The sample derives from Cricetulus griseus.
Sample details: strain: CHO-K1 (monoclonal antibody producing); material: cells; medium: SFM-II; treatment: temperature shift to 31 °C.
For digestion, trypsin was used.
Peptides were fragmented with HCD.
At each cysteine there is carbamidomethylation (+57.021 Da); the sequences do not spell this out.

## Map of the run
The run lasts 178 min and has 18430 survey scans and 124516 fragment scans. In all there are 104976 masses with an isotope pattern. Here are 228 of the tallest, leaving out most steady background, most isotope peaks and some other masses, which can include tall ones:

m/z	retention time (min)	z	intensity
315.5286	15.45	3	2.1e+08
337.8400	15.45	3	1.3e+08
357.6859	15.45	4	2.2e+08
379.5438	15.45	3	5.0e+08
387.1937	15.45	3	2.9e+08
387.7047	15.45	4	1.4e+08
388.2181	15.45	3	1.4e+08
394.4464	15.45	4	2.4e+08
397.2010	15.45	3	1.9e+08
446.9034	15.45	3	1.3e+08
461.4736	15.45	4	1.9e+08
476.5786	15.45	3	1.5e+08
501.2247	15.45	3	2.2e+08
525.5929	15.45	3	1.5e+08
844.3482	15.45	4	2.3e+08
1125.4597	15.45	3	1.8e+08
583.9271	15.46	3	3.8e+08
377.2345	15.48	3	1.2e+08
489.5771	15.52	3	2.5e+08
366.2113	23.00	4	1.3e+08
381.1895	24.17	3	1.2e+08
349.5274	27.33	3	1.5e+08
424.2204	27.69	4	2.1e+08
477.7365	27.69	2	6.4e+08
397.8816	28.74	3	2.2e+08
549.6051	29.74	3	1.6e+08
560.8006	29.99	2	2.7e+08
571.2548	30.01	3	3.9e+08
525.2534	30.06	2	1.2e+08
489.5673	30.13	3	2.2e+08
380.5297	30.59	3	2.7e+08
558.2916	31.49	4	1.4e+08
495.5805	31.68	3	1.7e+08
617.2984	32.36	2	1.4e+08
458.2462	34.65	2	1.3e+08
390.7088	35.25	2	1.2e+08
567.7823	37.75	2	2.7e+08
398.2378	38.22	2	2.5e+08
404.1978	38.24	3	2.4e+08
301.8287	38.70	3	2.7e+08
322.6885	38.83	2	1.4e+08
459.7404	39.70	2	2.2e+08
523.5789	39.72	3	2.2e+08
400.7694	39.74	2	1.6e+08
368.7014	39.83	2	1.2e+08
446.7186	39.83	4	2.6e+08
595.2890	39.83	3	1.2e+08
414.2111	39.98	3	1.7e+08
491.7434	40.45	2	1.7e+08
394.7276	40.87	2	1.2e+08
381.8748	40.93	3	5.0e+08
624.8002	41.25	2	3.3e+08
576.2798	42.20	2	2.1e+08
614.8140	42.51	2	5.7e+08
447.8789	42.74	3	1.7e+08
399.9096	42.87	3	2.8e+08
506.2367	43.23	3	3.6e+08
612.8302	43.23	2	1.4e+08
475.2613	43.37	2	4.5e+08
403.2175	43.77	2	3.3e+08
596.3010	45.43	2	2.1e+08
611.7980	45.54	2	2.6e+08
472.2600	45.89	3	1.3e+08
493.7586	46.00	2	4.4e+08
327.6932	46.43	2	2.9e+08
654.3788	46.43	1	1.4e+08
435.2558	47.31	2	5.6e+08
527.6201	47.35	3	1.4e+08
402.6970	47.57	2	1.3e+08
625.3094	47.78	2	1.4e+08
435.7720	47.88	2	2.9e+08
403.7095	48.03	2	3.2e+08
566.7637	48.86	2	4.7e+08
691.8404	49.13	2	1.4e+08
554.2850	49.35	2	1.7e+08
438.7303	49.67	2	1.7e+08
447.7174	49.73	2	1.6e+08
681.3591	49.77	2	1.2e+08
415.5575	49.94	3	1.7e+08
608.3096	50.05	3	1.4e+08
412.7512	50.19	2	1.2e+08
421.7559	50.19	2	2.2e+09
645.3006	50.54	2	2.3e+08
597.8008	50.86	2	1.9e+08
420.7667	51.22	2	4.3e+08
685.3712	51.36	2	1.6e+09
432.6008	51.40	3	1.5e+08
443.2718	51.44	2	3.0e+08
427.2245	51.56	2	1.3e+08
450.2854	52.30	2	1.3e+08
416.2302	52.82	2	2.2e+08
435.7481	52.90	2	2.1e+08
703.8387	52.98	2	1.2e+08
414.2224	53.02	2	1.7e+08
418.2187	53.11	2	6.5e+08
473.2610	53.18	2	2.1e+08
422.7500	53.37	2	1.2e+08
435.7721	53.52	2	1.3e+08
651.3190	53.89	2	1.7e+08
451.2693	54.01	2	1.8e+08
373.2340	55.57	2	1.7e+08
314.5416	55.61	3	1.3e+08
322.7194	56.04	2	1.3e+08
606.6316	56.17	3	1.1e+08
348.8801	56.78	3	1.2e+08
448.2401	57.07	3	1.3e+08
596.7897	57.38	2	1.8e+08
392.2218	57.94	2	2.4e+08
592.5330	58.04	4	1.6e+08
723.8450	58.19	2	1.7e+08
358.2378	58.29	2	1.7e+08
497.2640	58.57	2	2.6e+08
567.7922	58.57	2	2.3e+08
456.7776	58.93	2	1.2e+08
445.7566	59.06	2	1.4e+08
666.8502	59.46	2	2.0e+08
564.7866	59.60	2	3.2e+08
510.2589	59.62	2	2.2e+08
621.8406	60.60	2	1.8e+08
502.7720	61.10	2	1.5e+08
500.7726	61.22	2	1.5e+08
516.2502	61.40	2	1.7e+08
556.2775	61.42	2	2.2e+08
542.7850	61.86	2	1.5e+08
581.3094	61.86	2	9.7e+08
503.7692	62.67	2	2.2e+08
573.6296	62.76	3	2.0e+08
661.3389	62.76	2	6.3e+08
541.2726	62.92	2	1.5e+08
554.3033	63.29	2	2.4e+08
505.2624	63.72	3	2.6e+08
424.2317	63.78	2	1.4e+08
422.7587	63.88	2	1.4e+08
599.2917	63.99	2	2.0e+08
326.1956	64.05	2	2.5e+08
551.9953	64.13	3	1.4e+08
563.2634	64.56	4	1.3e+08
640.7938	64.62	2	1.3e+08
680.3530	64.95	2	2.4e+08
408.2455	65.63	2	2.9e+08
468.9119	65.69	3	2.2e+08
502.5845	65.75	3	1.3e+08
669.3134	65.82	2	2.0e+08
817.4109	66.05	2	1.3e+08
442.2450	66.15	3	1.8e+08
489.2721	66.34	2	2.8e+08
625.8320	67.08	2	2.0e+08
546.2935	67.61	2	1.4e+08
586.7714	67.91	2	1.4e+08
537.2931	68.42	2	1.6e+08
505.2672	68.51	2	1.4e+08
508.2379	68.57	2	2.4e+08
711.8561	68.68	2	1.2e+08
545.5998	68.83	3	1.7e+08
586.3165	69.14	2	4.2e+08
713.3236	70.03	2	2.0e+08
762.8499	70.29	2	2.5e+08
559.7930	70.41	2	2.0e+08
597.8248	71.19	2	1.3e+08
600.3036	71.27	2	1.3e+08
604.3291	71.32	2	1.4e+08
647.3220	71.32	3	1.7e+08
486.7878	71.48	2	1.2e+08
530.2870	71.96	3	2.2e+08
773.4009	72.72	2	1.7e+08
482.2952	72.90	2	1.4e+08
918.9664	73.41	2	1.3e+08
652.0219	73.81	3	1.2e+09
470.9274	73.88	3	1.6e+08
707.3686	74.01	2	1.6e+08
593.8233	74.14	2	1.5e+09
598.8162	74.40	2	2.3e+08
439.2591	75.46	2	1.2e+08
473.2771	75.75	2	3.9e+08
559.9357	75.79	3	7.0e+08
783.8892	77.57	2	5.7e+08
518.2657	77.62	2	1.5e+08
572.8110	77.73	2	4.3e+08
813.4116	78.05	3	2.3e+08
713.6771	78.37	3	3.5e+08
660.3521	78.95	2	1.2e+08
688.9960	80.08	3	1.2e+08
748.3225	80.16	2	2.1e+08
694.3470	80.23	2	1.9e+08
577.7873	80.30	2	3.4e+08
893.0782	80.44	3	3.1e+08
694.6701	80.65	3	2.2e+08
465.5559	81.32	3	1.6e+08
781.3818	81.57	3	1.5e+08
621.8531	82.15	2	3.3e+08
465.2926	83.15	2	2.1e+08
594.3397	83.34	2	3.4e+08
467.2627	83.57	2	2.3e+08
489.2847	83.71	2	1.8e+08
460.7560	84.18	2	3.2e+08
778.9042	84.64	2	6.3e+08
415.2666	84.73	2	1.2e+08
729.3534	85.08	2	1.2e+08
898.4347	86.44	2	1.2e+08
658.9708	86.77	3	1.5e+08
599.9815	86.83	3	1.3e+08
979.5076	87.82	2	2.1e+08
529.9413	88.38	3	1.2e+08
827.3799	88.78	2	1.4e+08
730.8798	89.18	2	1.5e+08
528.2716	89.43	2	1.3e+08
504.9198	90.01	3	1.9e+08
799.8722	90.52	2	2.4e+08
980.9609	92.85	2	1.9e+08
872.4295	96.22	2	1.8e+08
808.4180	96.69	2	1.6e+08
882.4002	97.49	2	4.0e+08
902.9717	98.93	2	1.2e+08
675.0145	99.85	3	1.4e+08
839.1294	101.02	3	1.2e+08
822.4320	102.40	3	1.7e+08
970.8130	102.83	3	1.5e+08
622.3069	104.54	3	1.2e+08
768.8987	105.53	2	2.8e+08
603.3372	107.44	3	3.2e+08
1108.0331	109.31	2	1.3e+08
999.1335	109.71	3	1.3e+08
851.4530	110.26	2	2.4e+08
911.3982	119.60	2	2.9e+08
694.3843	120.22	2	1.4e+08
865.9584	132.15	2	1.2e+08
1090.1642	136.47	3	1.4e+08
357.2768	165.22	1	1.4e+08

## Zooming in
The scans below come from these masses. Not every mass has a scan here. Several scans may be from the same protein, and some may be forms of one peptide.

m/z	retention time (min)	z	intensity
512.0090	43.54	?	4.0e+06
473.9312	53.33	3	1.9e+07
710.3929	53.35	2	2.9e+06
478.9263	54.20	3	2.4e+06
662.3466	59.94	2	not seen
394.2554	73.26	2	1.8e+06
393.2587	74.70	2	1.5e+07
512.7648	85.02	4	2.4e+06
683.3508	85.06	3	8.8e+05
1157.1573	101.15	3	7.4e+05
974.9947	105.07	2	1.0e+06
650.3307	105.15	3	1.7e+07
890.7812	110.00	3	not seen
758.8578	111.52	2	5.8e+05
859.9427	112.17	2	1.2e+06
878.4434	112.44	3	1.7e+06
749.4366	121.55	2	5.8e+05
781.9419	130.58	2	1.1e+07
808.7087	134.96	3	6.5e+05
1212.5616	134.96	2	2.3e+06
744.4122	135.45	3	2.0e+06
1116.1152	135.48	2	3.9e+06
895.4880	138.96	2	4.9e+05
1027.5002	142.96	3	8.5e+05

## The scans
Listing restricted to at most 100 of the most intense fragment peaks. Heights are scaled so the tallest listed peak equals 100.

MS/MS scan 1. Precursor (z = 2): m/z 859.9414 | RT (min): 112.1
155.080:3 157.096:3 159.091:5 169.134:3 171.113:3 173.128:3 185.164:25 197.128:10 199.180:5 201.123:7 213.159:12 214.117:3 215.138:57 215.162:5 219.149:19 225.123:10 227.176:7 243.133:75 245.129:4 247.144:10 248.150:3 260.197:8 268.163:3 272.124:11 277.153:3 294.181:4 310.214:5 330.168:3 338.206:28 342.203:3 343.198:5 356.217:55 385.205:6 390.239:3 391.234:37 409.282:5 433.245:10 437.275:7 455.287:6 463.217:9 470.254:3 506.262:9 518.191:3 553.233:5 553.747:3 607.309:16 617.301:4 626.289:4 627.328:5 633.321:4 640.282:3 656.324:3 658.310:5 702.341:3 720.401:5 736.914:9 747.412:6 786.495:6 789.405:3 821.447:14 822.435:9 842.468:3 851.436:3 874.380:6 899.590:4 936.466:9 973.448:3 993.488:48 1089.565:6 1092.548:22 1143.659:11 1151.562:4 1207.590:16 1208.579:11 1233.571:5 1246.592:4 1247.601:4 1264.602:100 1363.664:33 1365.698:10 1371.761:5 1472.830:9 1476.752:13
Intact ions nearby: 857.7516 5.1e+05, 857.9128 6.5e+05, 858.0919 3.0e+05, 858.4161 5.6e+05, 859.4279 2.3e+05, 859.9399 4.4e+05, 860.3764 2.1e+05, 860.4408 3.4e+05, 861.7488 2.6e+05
What each peak is: y2 +FK at 294.181, y3 +P at 391.234, y4 +D at 506.262, y5 +T at 607.309, y6 +I at 720.401, y7 +T at 821.447, y8 +D at 936.466, y9 +G at 993.488, y10 +V at 1092.548, y11 +D at 1207.590, y12 +G at 1264.602, y13 +V at 1363.664, y14 +L at 1476.752, b2 +EI at 243.133, b3 +L at 356.217, b4 +V at 455.287, b6 +GD at 627.328, y2-NH3 at 277.153, y12-H2O at 1246.592, b2-H2O at 225.123, b3-H2O at 338.206, b4-H2O at 437.275, a2 at 215.138, p-NH3 2+ at 851.436, int(VG) at 157.096, int(LV-CO) at 185.164, int(IL-CO) at 199.180, int(LV) at 213.159, int(IL) at 227.176, int(PF) at 245.129, int(VGD) at 272.124, int(DTI) at 330.168, int(LVGD) at 385.205, y12-H2O isotope at 1247.601
Leading candidate: EILVGDVGDTITDPFK, probability 0.99

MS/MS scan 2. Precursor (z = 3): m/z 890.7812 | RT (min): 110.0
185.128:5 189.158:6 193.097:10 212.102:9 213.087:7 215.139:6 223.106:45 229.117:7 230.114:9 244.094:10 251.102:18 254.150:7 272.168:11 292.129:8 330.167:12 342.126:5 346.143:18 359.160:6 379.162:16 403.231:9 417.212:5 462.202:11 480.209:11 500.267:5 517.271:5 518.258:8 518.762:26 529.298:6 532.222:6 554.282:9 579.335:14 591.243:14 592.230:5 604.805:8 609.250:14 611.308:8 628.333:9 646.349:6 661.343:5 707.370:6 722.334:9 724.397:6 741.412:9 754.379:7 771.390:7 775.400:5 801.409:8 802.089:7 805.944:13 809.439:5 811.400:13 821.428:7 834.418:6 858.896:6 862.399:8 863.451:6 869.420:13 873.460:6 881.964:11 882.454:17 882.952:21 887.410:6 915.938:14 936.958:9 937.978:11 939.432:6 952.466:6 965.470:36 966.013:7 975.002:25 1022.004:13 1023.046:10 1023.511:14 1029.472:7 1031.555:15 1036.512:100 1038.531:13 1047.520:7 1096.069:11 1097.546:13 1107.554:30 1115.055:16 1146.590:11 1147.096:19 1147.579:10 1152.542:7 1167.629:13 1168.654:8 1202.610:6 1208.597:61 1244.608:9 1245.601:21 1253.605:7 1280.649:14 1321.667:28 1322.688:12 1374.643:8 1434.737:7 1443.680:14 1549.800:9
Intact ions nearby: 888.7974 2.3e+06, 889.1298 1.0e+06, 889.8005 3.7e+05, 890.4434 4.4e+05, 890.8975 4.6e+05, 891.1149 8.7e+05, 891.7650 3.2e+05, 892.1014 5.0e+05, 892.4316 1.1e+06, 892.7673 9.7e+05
What each peak is: y3 +LDR at 403.231, y4 +D at 518.258, y6 +HV at 754.379, y7 +G at 811.400, y9 +PQ at 1036.512, y9 2+ at 518.762, y10 +A at 1107.554, y10 2+ at 554.282, y11 +T at 1208.597, y11 2+ at 604.805, y12 +I at 1321.667, y12 2+ at 661.343, y14 +DL at 1549.800, y14 2+ at 775.400, y16 2+ +TL at 882.454, y18 2+ +GQ at 975.002, y19 2+ +I at 1031.555, y20 2+ +E at 1096.069, y21 2+ +T at 1146.590, b2 +SY at 251.102, b3 +Q at 379.162, b4 +T at 480.209, b5 +E at 609.250, b6 +I at 722.334, y16-H2O 2+ at 873.460, y17-NH3 2+ at 937.978, y18-H2O 2+ at 966.013, y19-NH3 2+ at 1023.046, b4-H2O at 462.202, b5-H2O at 591.243, b5-NH3 at 592.230, a2 at 223.106, int(QT-H2O) at 212.102, int(TL) at 215.139, int(LD) at 229.117, int(QT) at 230.114, int(YQ) at 292.129, int(TLD) at 330.167, y16 2+ isotope at 882.952, y21 2+ isotope at 1147.096
Leading candidate: SYQTEIGQTLDLITAPQGHVDLDR, probability 0.99

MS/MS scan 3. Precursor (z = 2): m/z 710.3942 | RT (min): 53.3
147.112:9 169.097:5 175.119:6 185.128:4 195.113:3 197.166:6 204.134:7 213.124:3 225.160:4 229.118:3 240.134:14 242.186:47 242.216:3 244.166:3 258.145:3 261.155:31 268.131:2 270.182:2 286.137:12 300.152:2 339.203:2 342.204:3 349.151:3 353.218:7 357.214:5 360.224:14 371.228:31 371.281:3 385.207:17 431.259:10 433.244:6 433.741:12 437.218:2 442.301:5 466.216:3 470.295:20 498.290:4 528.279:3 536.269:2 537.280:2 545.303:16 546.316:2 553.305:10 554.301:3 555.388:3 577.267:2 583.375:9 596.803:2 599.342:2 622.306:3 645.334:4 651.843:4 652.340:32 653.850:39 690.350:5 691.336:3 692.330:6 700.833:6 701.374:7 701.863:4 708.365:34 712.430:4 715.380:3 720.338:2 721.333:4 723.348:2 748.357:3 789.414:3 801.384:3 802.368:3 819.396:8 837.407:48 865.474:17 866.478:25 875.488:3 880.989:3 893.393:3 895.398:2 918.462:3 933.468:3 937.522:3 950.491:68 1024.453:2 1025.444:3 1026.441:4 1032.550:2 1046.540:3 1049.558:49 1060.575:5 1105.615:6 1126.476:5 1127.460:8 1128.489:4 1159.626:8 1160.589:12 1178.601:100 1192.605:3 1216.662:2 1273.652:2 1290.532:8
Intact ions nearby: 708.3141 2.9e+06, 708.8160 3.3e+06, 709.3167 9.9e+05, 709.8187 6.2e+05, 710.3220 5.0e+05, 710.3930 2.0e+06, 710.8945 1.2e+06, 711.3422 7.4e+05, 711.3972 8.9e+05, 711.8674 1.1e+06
What each peak is: y1 +K at 147.112, y2 +G at 204.134, y3 +G at 261.155, y4 +V at 360.224, y5 +A at 431.259, y6 +N at 545.303, y7 +Y at 708.365, y8 +E at 837.407, y9 +L at 950.491, y10 +V at 1049.558, y11 +E at 1178.601, y12 2+ +K at 653.850, b2 +LK at 242.186, b3 +E at 371.228, b4 +V at 470.295, b5 +L at 583.375, b6 +E at 712.430, b7 +Y at 875.488, b9 +NA at 1060.575, b10 +V at 1159.626, b11 +G at 1216.662, y6-NH3 at 528.279, y7-NH3 at 691.336, y8-H2O at 819.396, y9-NH3 at 933.468, y11-H2O at 1160.589, y12-NH3 2+ at 645.334, b2-NH3 at 225.160, b3-H2O at 353.218, a4 at 442.301, a5 at 555.388, int(EV) at 229.118, int(KE-H2O) at 240.134, int(KE) at 258.145, int(KEV-H2O) at 339.203, int(EVL) at 342.204, int(YNA) at 349.151, int(KEV) at 357.214
Leading candidate: LKEVLEYNAVGGK, probability 0.99

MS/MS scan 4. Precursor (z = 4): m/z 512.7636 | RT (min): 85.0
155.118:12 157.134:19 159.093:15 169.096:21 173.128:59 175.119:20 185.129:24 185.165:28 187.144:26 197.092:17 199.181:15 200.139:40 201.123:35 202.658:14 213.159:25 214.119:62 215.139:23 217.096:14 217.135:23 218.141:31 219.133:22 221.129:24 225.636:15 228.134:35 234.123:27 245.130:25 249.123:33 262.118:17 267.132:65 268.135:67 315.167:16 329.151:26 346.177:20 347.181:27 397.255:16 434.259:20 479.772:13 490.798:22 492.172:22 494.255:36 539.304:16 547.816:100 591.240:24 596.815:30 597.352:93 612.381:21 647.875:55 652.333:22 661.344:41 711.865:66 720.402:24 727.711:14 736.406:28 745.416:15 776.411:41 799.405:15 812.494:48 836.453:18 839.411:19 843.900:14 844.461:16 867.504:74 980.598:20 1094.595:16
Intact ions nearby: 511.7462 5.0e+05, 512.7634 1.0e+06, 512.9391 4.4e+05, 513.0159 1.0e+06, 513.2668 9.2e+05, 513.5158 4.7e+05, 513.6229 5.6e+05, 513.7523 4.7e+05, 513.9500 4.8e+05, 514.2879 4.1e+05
What each peak is: y3 +HIK at 397.255, y8 at 867.504, y8 2+ at 434.259, y9 +L at 980.598, y9 2+ at 490.798, y10 2+ +N at 547.816, y11 2+ +V at 597.352, y12 2+ +T at 647.875, b2 +VN at 214.119, b5 +FDD at 591.240, y10-NH3 2+ at 539.304, y13-H2O 2+ at 720.402, b2-NH3 at 197.092, int(LGG) at 228.134, int(TVN) at 315.167, int(NFDD) at 492.172
Leading candidate: VNFDDYTVNLGGLKDHIK, probability 0.90

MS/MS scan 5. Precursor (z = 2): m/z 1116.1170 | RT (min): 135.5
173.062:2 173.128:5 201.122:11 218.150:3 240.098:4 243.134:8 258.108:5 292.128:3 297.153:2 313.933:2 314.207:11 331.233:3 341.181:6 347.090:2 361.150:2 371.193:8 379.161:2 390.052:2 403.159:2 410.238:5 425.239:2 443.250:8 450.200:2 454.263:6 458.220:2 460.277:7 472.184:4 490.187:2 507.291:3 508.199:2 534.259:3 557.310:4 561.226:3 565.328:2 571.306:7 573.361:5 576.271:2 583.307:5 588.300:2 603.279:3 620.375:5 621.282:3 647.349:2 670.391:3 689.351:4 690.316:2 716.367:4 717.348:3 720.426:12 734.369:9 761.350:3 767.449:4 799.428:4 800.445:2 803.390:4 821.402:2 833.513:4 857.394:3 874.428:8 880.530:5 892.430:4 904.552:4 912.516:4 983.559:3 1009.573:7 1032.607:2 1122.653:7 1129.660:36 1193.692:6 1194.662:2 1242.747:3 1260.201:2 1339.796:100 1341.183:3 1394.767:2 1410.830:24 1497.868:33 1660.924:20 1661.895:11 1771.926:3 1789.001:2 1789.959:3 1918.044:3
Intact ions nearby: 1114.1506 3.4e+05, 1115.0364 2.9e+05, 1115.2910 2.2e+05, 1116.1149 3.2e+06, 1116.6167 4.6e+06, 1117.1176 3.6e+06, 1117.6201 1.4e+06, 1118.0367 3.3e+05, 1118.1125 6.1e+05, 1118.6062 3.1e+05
What each peak is: y2 +AK at 218.150, y3 +L at 331.233, y4 +E at 460.277, y5 +L at 573.361, y6 +F at 720.426, y7 +I at 833.513, y8 +A at 904.552, y9 +Q at 1032.607, y10 +P at 1129.660, y10 2+ at 565.328, y11 +L at 1242.747, y12 +P at 1339.796, y12 2+ at 670.391, y13 +A at 1410.830, y14 +S at 1497.868, y15 +Y at 1660.924, y16 +Q at 1789.001, y17 +E at 1918.044, b2 +SL at 201.122, b3 +I at 314.207, b4 +E at 443.250, b5 +Q at 571.306, b6 +Y at 734.369, b7 +S at 821.402, b8 +A at 892.430, b4-H2O at 425.239, b6-H2O at 716.367, b6-NH3 at 717.348, b7-H2O at 803.390, b8-H2O at 874.428, a2 at 173.128, int(EQ-H2O) at 240.098, int(IE) at 243.134, int(EQ) at 258.108, int(QY) at 292.128, int(PQA) at 297.153, int(QYS-H2O) at 361.150, int(IEQ) at 371.193, int(QYS) at 379.161, int(LPQA) at 410.238, int(QYSA) at 450.200, int(PLPQA) at 507.291, int(IEQY) at 534.259, int(PQAIF) at 557.310, int(PLPQAI) at 620.375
Leading candidate: SLIEQYSAPLPQAIFLELAK, probability 0.99

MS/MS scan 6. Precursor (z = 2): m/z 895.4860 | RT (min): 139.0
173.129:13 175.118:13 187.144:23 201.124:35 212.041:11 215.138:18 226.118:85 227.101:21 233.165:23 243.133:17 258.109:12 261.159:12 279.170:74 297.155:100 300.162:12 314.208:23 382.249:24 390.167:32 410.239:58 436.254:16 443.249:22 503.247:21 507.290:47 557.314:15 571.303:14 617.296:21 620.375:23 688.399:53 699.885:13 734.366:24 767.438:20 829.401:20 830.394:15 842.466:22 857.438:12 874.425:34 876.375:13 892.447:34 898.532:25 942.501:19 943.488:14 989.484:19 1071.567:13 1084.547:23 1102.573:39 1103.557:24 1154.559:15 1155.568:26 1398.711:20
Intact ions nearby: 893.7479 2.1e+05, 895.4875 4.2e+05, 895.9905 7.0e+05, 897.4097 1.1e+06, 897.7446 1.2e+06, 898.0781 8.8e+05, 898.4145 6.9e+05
Relative to scan 5, the neutral mass is about 441.26 Da lighter. Recurring here: that scan's b2, b3, b4, b5, b6 and b8. Shifted by that mass: that scan's y6 to 279.170 (y2 here), y10 to 688.399 (y6 here), y12 to 898.532 (y8 here).
What each peak is: y2 +FL at 279.170, y6 at 688.399, y8 +PL at 898.532, b2 +SL at 201.124, b3 +I at 314.208, b4 +E at 443.249, b5 +Q at 571.303, b6 +Y at 734.366, b8 +SA at 892.447, b9 +P at 989.484, b10 +L at 1102.573, b13 +PQA at 1398.711, y2-H2O at 261.159, b8-H2O at 874.425, b10-H2O at 1084.547, a2 at 173.129, int(PQA) at 297.155, int(LPQA) at 410.239, int(PLPQ) at 436.254, int(PLPQA) at 507.290, int(PLPQAI) at 620.375
Leading candidate: SLIEQYSAPLPQAIFL, probability 0.99

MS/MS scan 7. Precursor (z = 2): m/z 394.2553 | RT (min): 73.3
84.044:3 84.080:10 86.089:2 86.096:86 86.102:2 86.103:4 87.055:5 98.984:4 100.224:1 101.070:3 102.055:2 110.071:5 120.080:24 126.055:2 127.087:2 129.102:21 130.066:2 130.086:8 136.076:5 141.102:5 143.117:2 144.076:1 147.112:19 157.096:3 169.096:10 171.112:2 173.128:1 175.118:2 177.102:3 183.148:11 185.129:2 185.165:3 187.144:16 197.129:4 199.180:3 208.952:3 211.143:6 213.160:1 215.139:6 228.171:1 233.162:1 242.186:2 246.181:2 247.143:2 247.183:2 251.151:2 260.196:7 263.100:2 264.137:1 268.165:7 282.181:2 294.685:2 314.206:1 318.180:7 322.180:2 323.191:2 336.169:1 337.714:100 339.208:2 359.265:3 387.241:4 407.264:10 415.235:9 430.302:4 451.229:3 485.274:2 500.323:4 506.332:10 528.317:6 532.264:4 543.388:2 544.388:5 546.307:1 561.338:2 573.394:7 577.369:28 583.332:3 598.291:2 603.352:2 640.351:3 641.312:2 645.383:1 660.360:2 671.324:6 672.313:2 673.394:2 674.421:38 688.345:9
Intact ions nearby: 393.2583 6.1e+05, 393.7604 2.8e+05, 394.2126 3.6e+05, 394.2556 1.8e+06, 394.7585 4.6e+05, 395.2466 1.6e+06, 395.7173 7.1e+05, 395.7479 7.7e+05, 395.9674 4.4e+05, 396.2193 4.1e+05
What each peak is: y1 +K at 147.112, y2 +L at 260.196, y3 +F at 407.264, y4 +V at 506.332, y5 +A at 577.369, y6 +P at 674.421, y6 2+ at 337.714, b2 +LP at 211.143, b3 +A at 282.181, b5 +VF at 528.317, y1-H2O at 129.102, y1-NH3 at 130.086, y2-H2O at 242.186, a2 at 183.148, a5 at 500.323, int(PA-CO) at 141.102, int(AV-CO) at 143.117, int(PA) at 169.096, int(AV) at 171.112, int(VF) at 247.143, int(PAV) at 268.165, int(AVF) at 318.180, int(PAVF) at 415.235, immonium K-NH3 at 84.080, immonium L/I at 86.096, immonium F at 120.080
Leading candidate: LPAVFLK, probability 0.99

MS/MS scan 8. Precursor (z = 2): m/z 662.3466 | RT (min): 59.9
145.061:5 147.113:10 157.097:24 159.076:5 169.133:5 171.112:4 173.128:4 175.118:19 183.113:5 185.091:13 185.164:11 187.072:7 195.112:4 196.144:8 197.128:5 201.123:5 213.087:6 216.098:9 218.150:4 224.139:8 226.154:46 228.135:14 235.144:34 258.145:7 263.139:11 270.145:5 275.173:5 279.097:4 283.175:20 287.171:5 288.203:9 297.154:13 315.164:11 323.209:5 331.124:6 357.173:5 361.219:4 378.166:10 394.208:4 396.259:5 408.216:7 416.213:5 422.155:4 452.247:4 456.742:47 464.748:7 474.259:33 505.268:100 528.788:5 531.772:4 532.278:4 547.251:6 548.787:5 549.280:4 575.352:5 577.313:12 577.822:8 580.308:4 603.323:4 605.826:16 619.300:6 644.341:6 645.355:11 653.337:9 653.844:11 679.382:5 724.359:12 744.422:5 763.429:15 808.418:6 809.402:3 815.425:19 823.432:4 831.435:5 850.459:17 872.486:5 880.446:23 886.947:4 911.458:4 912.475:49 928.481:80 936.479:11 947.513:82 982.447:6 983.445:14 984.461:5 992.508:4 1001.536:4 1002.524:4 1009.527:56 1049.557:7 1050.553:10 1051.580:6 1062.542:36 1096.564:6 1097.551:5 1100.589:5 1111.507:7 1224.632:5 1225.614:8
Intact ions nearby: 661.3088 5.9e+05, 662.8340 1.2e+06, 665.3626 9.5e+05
What each peak is: y1 +R at 175.118, y4 +ELD at 532.278, y5 +S at 619.300, y7 +PV at 815.425, y7 2+ at 408.216, y8 +P at 912.475, y8 2+ at 456.742, y9 +P at 1009.527, y9 2+ at 505.268, y10 +S at 1096.564, y10 2+ at 548.787, y12 +GA at 1224.632, b2 +VG at 157.097, b3 +A at 228.135, b4 +S at 315.164, y9-NH3 at 992.508, b4-H2O at 297.154, b5-H2O at 394.208, a4 at 287.171, p-H2O 2+ at 653.337, p-NH3 2+ at 653.844, int(GAS) at 216.098
Leading candidate: VGASPPPVSELDR, probability 0.99

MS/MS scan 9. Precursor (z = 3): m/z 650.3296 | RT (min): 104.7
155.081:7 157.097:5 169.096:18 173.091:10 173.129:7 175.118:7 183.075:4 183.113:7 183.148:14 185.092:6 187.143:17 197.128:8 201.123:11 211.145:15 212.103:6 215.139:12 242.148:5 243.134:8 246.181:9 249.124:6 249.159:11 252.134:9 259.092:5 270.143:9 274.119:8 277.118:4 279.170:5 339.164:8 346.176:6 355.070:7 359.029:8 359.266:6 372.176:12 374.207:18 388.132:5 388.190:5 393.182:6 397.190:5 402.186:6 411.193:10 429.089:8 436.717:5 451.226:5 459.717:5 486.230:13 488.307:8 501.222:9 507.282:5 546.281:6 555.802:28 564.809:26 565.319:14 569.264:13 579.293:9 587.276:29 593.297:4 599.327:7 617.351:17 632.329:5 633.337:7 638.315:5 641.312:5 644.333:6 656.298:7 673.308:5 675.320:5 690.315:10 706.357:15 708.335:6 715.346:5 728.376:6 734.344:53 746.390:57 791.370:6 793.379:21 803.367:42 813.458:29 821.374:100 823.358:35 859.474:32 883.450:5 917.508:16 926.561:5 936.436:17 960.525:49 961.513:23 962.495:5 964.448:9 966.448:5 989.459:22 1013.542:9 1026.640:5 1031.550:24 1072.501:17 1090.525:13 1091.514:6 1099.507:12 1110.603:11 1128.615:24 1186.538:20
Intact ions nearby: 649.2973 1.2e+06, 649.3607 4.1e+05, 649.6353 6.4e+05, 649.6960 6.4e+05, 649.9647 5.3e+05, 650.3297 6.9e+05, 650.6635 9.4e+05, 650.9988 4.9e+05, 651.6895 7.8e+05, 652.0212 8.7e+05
What each peak is: y2 +VK at 246.181, y3 +L at 359.266, y4 +E at 488.307, y5 +E at 617.351, y6 +E at 746.390, y7 +I at 859.474, y8 +T at 960.525, y9 +A at 1031.550, y10 +P at 1128.615, y10 2+ at 564.809, b4 at 486.230, b5 +T at 587.276, b6 +F at 734.344, b7 +S at 821.374, b7 2+ at 411.193, b8 2+ +P at 459.717, b9 +A at 989.459, b10 +T at 1090.525, y6-H2O at 728.376, y9-H2O at 1013.542, y9-H2O 2+ at 507.282, y10-H2O at 1110.603, y10-H2O 2+ at 555.802, y11-H2O 2+ at 599.327, b5-H2O at 569.264, b7-H2O at 803.367, b7-H2O 2+ at 402.186, b10-H2O at 1072.501, b11-H2O 2+ at 593.297, a7 at 793.379, p-H2O 3+ at 644.333, int(AT-H2O) at 155.081, int(SP-CO) at 157.097, int(PA) at 169.096, int(AT) at 173.091, int(VT-CO) at 173.129, int(VT-H2O) at 183.113, int(SP) at 185.092, int(TI-CO) at 187.143, int(TI-H2O) at 197.128, int(VT) at 201.123, int(TI) at 215.139, int(IE) at 243.134, int(TF) at 249.124, int(PAT-H2O) at 252.134, int(EE) at 259.092, int(PAT) at 270.143, int(IEE) at 372.176, int(EEE) at 388.132, int(PATIEE) at 641.312
Leading candidate: DRDVTFSPATIEEELVK, probability 0.99

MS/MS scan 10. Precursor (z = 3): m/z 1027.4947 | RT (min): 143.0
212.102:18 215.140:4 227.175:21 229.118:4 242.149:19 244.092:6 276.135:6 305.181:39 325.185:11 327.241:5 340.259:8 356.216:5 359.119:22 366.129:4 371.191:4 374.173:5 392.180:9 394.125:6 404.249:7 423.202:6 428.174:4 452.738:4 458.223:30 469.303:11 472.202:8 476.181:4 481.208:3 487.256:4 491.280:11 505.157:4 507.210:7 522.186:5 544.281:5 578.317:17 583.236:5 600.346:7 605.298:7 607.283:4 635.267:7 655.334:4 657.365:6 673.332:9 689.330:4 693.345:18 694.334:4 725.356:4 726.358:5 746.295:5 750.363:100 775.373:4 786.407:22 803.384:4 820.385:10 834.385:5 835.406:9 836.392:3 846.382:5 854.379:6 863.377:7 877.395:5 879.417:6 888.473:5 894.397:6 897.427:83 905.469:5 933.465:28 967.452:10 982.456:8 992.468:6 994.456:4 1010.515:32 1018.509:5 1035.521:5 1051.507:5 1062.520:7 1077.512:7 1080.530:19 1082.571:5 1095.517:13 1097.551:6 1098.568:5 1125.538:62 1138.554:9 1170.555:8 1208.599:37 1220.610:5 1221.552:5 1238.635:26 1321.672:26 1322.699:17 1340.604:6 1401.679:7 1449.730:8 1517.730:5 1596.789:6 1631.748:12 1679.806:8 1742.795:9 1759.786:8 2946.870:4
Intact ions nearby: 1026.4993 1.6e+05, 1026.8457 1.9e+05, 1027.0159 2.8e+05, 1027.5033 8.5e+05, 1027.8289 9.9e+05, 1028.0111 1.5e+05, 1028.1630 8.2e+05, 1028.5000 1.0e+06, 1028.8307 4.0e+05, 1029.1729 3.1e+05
What each peak is: y3 +TGK at 305.181, y4 +V at 404.249, y5 +S at 491.280, y6 +S at 578.317, y7 +D at 693.345, y8 +G at 750.363, y9 +F at 897.427, y10 +L at 1010.515, y11 +D at 1125.538, y12 +L at 1238.635, y13 +Y at 1401.679, y15 +DD at 1631.748, y16 +Q at 1759.786, b2 +IL at 227.175, b3 +L at 340.259, b4 +E at 469.303, b5 +M at 600.346, b6 +G at 657.365, b7 +E at 786.407, b8 +F at 933.465, b9 +F at 1080.530, b10 +Q at 1208.599, b11 +I at 1321.672, b12 +Q at 1449.730, b14 +DD at 1679.806, y9-H2O at 879.417, y12-H2O at 1220.610, y16-NH3 at 1742.795, y18-NH3 2+ at 992.468, b9-H2O at 1062.520, int(LD) at 229.118, int(QI) at 242.149, int(QD) at 244.092, int(FQ) at 276.135, int(LLE) at 356.216, int(QDD) at 359.119, int(LEM) at 374.173, int(DYL) at 392.180, int(DDY) at 394.125, int(FFQ) at 423.202, int(IQDD) at 472.202, int(GEFF) at 481.208, int(LLEM) at 487.256, int(DDYL) at 507.210
Leading candidate: ILLEMGEFFQIQDDYLDLFGDSSVTGK, probability 0.99

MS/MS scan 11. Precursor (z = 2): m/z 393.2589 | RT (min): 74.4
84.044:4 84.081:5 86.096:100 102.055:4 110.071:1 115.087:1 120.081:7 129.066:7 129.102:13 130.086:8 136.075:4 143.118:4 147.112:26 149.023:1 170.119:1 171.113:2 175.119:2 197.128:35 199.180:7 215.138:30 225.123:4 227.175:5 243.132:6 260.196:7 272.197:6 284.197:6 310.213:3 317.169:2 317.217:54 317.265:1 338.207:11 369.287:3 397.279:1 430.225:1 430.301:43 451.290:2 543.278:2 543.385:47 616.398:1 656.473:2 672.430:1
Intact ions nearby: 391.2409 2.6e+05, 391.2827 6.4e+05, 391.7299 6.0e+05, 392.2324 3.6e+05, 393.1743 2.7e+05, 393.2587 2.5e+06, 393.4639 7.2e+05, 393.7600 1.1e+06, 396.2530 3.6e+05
What each peak is: y1 +K at 147.112, y2 +L at 260.196, y3 +G at 317.217, y4 +L at 430.301, y5 +L at 543.385, y5 2+ at 272.197, y6 +I at 656.473, b2 +EI at 243.132, y1-H2O at 129.102, y1-NH3 at 130.086, b2-H2O at 225.123, b3-H2O at 338.207, b4-H2O at 451.290, a1 at 102.055, a2 at 215.138, int(LG-CO) at 143.118, int(LG) at 171.113, int(IL-CO) at 199.180, int(IL) at 227.175, int(LLG) at 284.197, int(ILLG) at 397.279, immonium E-H2O at 84.044, immonium K-NH3 at 84.081, immonium L/I at 86.096
Leading candidate: EILLGLK, probability 0.99

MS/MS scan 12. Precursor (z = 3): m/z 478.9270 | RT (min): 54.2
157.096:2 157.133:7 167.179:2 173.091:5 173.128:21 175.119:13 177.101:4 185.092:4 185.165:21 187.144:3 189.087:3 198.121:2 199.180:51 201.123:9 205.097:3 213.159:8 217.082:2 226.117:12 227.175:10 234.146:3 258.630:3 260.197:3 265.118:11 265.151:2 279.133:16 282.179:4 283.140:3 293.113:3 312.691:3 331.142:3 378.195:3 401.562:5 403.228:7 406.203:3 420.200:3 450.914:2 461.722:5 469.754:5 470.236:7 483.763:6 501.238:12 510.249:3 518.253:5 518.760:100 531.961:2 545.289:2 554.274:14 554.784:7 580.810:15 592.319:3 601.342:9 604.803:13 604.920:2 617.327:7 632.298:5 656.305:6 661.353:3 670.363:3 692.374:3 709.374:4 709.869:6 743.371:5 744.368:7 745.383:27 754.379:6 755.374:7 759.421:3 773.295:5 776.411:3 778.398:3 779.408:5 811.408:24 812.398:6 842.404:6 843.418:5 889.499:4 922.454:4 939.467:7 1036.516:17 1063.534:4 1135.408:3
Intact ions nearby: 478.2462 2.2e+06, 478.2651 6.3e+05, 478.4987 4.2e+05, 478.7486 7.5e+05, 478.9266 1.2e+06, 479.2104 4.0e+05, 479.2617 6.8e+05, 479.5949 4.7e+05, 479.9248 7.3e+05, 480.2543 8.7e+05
Against scan 2, this peptide measures about 1235.56 Da lighter. The peaks in common include scan 2's y4, y6, y7, y9, y9 2+, y10 2+, y11 2+ and y12 2+.
What each peak is: y1 +R at 175.119, y3 +LD at 403.228, y4 +D at 518.253, y5 +V at 617.327, y6 +H at 754.379, y7 +G at 811.408, y7 2+ at 406.203, y8 +Q at 939.467, y8 2+ at 470.236, y9 +P at 1036.516, y9 2+ at 518.760, y10 2+ +A at 554.274, y11 2+ +T at 604.803, y12 2+ +I at 661.353, b2 +LI at 227.175, y4-NH3 at 501.238, y8-NH3 at 922.454, y8-NH3 2+ at 461.722, y9-NH3 2+ at 510.249, a2 at 199.180, int(TA) at 173.091, int(PQ) at 226.117, int(PQG) at 283.140, int(PQGH) at 420.200
Leading candidate: LITAPQGHVDLDR, probability 0.99

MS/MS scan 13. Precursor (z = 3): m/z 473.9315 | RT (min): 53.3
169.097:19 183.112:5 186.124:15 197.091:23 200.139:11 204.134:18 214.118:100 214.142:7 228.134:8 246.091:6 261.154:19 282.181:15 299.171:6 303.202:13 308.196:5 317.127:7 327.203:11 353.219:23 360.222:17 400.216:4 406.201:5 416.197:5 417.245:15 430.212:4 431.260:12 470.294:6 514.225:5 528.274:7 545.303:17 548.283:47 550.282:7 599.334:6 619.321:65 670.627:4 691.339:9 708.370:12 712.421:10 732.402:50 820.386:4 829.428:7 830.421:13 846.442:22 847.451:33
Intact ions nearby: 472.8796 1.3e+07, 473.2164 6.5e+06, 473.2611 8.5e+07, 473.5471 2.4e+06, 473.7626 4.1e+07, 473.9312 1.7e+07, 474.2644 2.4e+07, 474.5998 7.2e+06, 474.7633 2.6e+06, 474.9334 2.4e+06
The same neutral mass as scan 3, at another charge and at about the same time. The peaks in common include scan 3's b4, b6, y2, y3, y4, y5, y6 and y7.
What each peak is: y2 +GK at 204.134, y3 +G at 261.154, y4 +V at 360.222, y5 +A at 431.260, y6 +N at 545.303, y7 +Y at 708.370, b4 at 470.294, b6 +LE at 712.421, y2-H2O at 186.124, y6-NH3 at 528.274, y7-NH3 at 691.339, y8-NH3 at 820.386, b3-H2O at 353.219, int(AVG) at 228.134
Leading candidate: LKEVLEYNAVGGK, probability 0.99
Looks chimeric with: VNLAMNVGK [z=2] - b2 at 214.118, y3 at 303.202, b3 at 327.203, y4 at 417.245, y5 at 548.283, y6 at 619.321, y7 at 732.402, y8 at 846.442

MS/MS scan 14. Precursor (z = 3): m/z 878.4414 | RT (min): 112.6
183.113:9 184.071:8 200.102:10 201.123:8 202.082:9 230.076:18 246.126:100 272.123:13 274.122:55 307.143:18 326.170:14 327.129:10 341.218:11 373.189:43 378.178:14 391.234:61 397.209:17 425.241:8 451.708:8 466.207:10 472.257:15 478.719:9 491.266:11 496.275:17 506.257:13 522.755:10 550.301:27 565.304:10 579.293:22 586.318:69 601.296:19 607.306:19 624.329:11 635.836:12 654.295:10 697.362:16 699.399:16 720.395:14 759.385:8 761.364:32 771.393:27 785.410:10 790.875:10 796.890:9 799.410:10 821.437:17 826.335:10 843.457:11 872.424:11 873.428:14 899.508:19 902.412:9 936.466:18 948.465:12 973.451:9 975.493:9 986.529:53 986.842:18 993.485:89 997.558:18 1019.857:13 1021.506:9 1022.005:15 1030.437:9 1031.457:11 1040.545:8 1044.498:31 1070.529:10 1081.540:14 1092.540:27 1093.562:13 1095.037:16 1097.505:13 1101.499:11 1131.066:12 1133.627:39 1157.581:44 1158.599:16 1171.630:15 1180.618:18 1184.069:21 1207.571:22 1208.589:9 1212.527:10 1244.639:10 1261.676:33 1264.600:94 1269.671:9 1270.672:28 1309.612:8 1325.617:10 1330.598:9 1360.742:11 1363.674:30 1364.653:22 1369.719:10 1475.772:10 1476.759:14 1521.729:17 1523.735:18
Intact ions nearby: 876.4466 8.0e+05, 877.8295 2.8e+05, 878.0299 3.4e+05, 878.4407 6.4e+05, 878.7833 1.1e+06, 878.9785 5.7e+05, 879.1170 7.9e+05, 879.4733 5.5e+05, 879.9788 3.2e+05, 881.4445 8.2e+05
Compared with scan 1, this peptide measures about 914.43 Da heavier. Shared peaks include that scan's y7, y8, y9, y10, y11, y12, y13 and y14. Shifted by that mass: scan 1's b2 to 1157.581 (b10 here), b3 to 1270.672 (b11 here), b4 to 1369.719 (b12 here).
What each peak is: y3 +PFK at 391.234, y4 +D at 506.257, y5 +T at 607.306, y6 +I at 720.395, y7 +T at 821.437, y8 +D at 936.466, y9 +G at 993.485, y10 +V at 1092.540, y11 +D at 1207.571, y12 +G at 1264.600, y13 +V at 1363.674, y14 +L at 1476.759, y20 2+ at 1081.540, y21 2+ +V at 1131.066, y22 2+ +V at 1180.618, b2 +CI at 274.122, b3 +V at 373.189, b4 +V at 472.257, b5 +E at 601.296, b9 at 1044.498, b9 2+ at 522.755, b10 +I at 1157.581, b10 2+ at 579.293, b11 +L at 1270.672, b11 2+ at 635.836, b12 +V at 1369.719, b14 2+ +GD at 771.393, y9-H2O at 975.493, b18-H2O 2+ at 948.465, a2 at 246.126, int(VGD) at 272.123
Leading candidate: CIVVEEGKEILVGDVGDTITDPFK, probability 0.90
Looks chimeric with: APLDVQFSSLLPGDAVK [z=2] - b4 at 397.209, b5 at 496.275, y6 at 586.318, b6 at 624.329, y7 at 699.399, b11 at 1171.630, y12 at 1261.676, y13 at 1360.742, y14 at 1475.772

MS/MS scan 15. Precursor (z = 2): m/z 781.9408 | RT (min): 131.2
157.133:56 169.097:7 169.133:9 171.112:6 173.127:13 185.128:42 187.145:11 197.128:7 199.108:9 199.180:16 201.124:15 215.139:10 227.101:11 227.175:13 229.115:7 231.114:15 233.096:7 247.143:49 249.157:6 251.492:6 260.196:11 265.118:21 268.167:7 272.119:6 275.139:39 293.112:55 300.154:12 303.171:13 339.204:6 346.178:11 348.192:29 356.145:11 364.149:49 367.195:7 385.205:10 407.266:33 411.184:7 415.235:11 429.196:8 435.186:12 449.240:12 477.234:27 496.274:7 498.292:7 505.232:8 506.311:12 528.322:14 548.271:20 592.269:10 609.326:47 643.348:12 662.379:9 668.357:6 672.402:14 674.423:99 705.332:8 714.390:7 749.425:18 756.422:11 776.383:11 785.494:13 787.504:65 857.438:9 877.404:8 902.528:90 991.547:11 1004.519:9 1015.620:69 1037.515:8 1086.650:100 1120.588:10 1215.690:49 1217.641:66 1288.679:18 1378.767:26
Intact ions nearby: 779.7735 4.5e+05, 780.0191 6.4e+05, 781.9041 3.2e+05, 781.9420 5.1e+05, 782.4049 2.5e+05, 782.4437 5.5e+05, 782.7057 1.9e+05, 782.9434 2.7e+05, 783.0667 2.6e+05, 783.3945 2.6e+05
Relative to scan 7, the neutral mass is about 775.37 Da heavier. Shared peaks include that scan's y2, y3 and y6.
What each peak is: y2 +LK at 260.196, y3 +F at 407.266, y6 +PAV at 674.423, y7 +L at 787.504, y8 +D at 902.528, y9 +L at 1015.620, y10 +A at 1086.650, y11 +E at 1215.690, y12 +Y at 1378.767, b2 +AL at 185.128, b3 +Y at 348.192, b4 +E at 477.234, b5 +A at 548.271, b7 +LD at 776.383, b6-H2O at 643.348, a2 at 157.133, a4 at 449.240, int(PA) at 169.097, int(AV) at 171.112, int(VF) at 247.143, int(YE-CO) at 265.118, int(PAV) at 268.167, int(YE) at 293.112, int(ALD) at 300.154, int(YEA) at 364.149, int(PAVF) at 415.235, int(EALD) at 429.196
Leading candidate: ALYEALDLPAVFLK, probability 0.99

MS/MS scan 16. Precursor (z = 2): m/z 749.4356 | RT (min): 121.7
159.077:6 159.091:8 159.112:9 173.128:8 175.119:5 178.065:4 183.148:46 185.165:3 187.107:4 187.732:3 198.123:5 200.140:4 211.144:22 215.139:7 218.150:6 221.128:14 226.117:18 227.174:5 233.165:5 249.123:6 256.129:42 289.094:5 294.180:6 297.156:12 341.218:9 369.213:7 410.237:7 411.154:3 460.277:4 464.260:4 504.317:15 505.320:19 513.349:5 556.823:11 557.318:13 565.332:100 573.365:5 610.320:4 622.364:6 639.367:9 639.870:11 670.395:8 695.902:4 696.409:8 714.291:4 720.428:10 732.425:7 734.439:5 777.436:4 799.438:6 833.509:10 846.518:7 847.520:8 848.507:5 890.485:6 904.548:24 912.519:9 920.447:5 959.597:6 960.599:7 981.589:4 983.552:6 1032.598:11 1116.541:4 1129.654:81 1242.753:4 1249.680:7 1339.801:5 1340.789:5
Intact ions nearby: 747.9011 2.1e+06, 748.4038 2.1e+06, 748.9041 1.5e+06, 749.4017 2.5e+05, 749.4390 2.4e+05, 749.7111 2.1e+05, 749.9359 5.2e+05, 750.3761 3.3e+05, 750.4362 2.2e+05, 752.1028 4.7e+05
Compared with scan 5, the neutral mass is about 733.36 Da lighter. Shared peaks include that scan's y7, y8, y9, y10, y10 2+, y11, y12 and y12 2+.
What each peak is: y2 +AK at 218.150, y4 +EL at 460.277, y5 +L at 573.365, y6 +F at 720.428, y7 +I at 833.509, y8 +A at 904.548, y9 +Q at 1032.598, y10 +P at 1129.654, y10 2+ at 565.332, y11 +L at 1242.753, y12 +P at 1339.801, y12 2+ at 670.395, b2 +SA at 159.077, b3 +P at 256.129, b4 +L at 369.213, y2-H2O at 200.140, y10-NH3 2+ at 556.823, a4 at 341.218, int(PL-CO) at 183.148, int(PQ-CO) at 198.123, int(PL) at 211.144, int(PQ) at 226.117, int(PQA) at 297.156, int(LPQA) at 410.237
Leading candidate: SAPLPQAIFLELAK, probability 0.99

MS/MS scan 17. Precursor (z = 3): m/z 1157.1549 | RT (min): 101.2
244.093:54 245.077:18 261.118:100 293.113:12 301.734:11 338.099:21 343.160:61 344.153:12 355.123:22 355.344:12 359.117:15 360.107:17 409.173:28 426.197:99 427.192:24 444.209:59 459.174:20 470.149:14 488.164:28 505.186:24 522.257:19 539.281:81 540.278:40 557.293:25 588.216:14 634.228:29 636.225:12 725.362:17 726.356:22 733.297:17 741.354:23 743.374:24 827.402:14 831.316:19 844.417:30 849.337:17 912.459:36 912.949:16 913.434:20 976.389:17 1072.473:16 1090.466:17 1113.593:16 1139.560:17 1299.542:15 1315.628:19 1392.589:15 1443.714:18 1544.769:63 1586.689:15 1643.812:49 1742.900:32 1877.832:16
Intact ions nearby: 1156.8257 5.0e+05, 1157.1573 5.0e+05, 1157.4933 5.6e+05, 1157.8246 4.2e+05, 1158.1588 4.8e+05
What each peak is: none made
Leading candidate: unknown

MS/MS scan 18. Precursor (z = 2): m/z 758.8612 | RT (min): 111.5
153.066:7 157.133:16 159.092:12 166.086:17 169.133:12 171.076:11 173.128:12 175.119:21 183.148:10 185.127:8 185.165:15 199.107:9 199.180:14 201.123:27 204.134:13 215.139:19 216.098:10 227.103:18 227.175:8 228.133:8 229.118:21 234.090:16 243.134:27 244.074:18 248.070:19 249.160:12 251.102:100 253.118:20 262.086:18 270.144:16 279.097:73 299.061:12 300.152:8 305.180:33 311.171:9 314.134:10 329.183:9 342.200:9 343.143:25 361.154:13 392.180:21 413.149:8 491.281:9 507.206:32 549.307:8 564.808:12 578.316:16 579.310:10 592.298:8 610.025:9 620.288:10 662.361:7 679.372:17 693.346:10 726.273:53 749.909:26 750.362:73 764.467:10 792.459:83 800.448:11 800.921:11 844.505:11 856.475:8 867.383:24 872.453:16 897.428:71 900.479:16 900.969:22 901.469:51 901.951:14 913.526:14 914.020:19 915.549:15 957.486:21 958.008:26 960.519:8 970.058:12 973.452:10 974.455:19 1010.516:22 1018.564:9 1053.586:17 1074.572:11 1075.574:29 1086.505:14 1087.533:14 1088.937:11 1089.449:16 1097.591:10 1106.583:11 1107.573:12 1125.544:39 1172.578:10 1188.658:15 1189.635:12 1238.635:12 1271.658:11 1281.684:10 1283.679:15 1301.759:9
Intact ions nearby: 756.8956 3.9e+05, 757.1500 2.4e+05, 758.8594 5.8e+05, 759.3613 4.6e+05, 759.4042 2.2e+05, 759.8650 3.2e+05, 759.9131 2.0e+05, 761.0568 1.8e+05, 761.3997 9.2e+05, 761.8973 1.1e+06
Against scan 10, this peptide measures about 1563.75 Da lighter. Shared peaks include that scan's y5, y6, y7, y8, y9, y10, y11 and y12.
What each peak is: y2 +GK at 204.134, y3 +T at 305.180, y5 +SV at 491.281, y6 +S at 578.316, y7 +D at 693.346, y8 +G at 750.362, y9 +F at 897.428, y10 +L at 1010.516, y11 +D at 1125.544, y12 +L at 1238.635, b2 +DY at 279.097, b3 +L at 392.180, b4 +D at 507.206, b5 +L at 620.288, a2 at 251.102, a5 at 592.298, int(LDL) at 342.200
Leading candidate: DYLDLFGDSSVTGK, probability 0.99

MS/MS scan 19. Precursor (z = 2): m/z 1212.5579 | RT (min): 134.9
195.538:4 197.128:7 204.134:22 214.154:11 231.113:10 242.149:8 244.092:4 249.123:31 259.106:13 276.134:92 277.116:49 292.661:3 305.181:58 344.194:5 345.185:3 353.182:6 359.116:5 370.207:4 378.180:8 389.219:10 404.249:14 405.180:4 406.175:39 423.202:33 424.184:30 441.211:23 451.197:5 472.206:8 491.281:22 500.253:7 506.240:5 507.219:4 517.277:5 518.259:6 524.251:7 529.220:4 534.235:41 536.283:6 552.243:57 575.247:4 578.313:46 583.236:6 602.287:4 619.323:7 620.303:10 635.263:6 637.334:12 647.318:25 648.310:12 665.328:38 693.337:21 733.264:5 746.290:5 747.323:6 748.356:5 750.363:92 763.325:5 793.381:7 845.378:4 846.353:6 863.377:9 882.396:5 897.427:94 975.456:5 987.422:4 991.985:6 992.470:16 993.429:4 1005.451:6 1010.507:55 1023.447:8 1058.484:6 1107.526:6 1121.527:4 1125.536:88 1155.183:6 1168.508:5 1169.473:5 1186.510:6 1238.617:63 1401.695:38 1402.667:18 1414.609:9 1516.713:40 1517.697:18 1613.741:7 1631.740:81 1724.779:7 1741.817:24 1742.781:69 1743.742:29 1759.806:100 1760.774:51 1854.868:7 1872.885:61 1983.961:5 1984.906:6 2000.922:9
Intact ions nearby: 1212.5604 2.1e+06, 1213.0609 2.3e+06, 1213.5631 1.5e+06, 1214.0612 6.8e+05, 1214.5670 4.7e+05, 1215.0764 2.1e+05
Compared with scan 10, the neutral mass is about 656.36 Da lighter. Recurring here: scan 10's y8, y9, y10, y11, y12, y13, y15 and y16. Moved by the same mass: that scan's b10 to 552.243 (b4 here), b12 to 793.381 (b6 here), b14 to 1023.447 (b8 here).
What each peak is: y2 +GK at 204.134, y3 +T at 305.181, y4 +V at 404.249, y5 +S at 491.281, y6 +S at 578.313, y7 +D at 693.337, y8 +G at 750.363, y9 +F at 897.427, y10 +L at 1010.507, y11 +D at 1125.536, y12 +L at 1238.617, y13 +Y at 1401.695, y14 +D at 1516.713, y15 +D at 1631.740, y16 +Q at 1759.806, y17 +I at 1872.885, y18 +Q at 2000.922, b2 +EF at 277.116, b3 +F at 424.184, b4 +Q at 552.243, b5 +I at 665.328, b6 +Q at 793.381, b8 +DD at 1023.447, b9 +Y at 1186.510, b11 +LD at 1414.609, y11-H2O at 1107.526, y15-H2O at 1613.741, y16-NH3 at 1742.781, y17-H2O at 1854.868, y18-H2O 2+ at 991.985, y18-NH3 2+ at 992.470, b2-H2O at 259.106, b3-H2O at 406.175, b4-H2O at 534.235, b5-H2O at 647.318, b5-NH3 at 648.310, b9-H2O at 1168.508, b9-NH3 at 1169.473, a2 at 249.123, a4 at 524.251, a5 at 637.334, int(QI-CO) at 214.154, int(QI) at 242.149, int(QD) at 244.092, int(FQ) at 276.134, int(QDD) at 359.116, int(QIQ) at 370.207, int(FQI) at 389.219, int(FFQ) at 423.202, int(IQDD) at 472.206, int(FQIQ) at 517.277, int(FFQI) at 536.283
Leading candidate: EFFQIQDDYLDLFGDSSVTGK, probability 0.99

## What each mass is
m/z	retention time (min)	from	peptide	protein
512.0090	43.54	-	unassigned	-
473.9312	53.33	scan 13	LKEVLEYNAVGGK	Fdps
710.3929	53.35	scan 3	LKEVLEYNAVGGK	Fdps
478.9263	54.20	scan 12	LITAPQGHVDLDR	Fdps
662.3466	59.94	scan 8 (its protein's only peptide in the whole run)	VGASPPPVSELDR	Tmem160 (rests on one peptide)
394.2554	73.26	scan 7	LPAVFLK	Fdps
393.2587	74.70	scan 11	EILLGLK	glutamine--fructose-6-phosphate transaminase (isomerizing) (A0A9J7K3R0)
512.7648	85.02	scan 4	VNFDDYTVNLGGLKDHIK	glutamine--fructose-6-phosphate transaminase (isomerizing) (A0A9J7K3R0)
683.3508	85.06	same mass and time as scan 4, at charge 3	VNFDDYTVNLGGLKDHIK	glutamine--fructose-6-phosphate transaminase (isomerizing) (A0A9J7K3R0)
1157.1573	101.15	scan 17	unassigned	-
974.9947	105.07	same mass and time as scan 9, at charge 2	DRDVTFSPATIEEELVK	Mesencephalic astrocyte-derived neurotrophic factor (G3H8A8)
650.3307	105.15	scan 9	DRDVTFSPATIEEELVK	Mesencephalic astrocyte-derived neurotrophic factor (G3H8A8)
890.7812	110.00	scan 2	SYQTEIGQTLDLITAPQGHVDLDR	Fdps
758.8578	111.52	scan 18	DYLDLFGDSSVTGK	Fdps
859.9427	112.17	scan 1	EILVGDVGDTITDPFK	Dstn
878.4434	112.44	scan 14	CIVVEEGKEILVGDVGDTITDPFK	Dstn
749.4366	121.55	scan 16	SAPLPQAIFLELAK	Fdps
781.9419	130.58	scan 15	ALYEALDLPAVFLK	Fdps
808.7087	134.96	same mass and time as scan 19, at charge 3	EFFQIQDDYLDLFGDSSVTGK	Fdps
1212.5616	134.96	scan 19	EFFQIQDDYLDLFGDSSVTGK	Fdps
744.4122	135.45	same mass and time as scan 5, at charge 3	SLIEQYSAPLPQAIFLELAK	Fdps
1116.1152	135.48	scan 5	SLIEQYSAPLPQAIFLELAK	Fdps
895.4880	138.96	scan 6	SLIEQYSAPLPQAIFL	Fdps
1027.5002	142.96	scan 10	ILLEMGEFFQIQDDYLDLFGDSSVTGK	Fdps

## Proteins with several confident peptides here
- Scans 1 and 14: 2 peptides of Destrin (Dstn, G3GVX2). These scans cover residues 46-69 of its 165 residues.
- Scans 2, 3, 5, 6, 7, 10, 12, 13, 15, 16, 18 and 19: 11 peptides of Farnesyl pyrophosphate synthase (Fdps, A0A9J7HAE3). These scans cover residues 112-124, 231-254, 298-324, 370-383 and 394-413 of its 420 residues.
- Scans 4 and 11: 2 peptides of glutamine--fructose-6-phosphate transaminase (isomerizing) (LOC113839031, A0A9J7K3R0). These scans cover residues 310-327 and 471-477 of its 647 residues.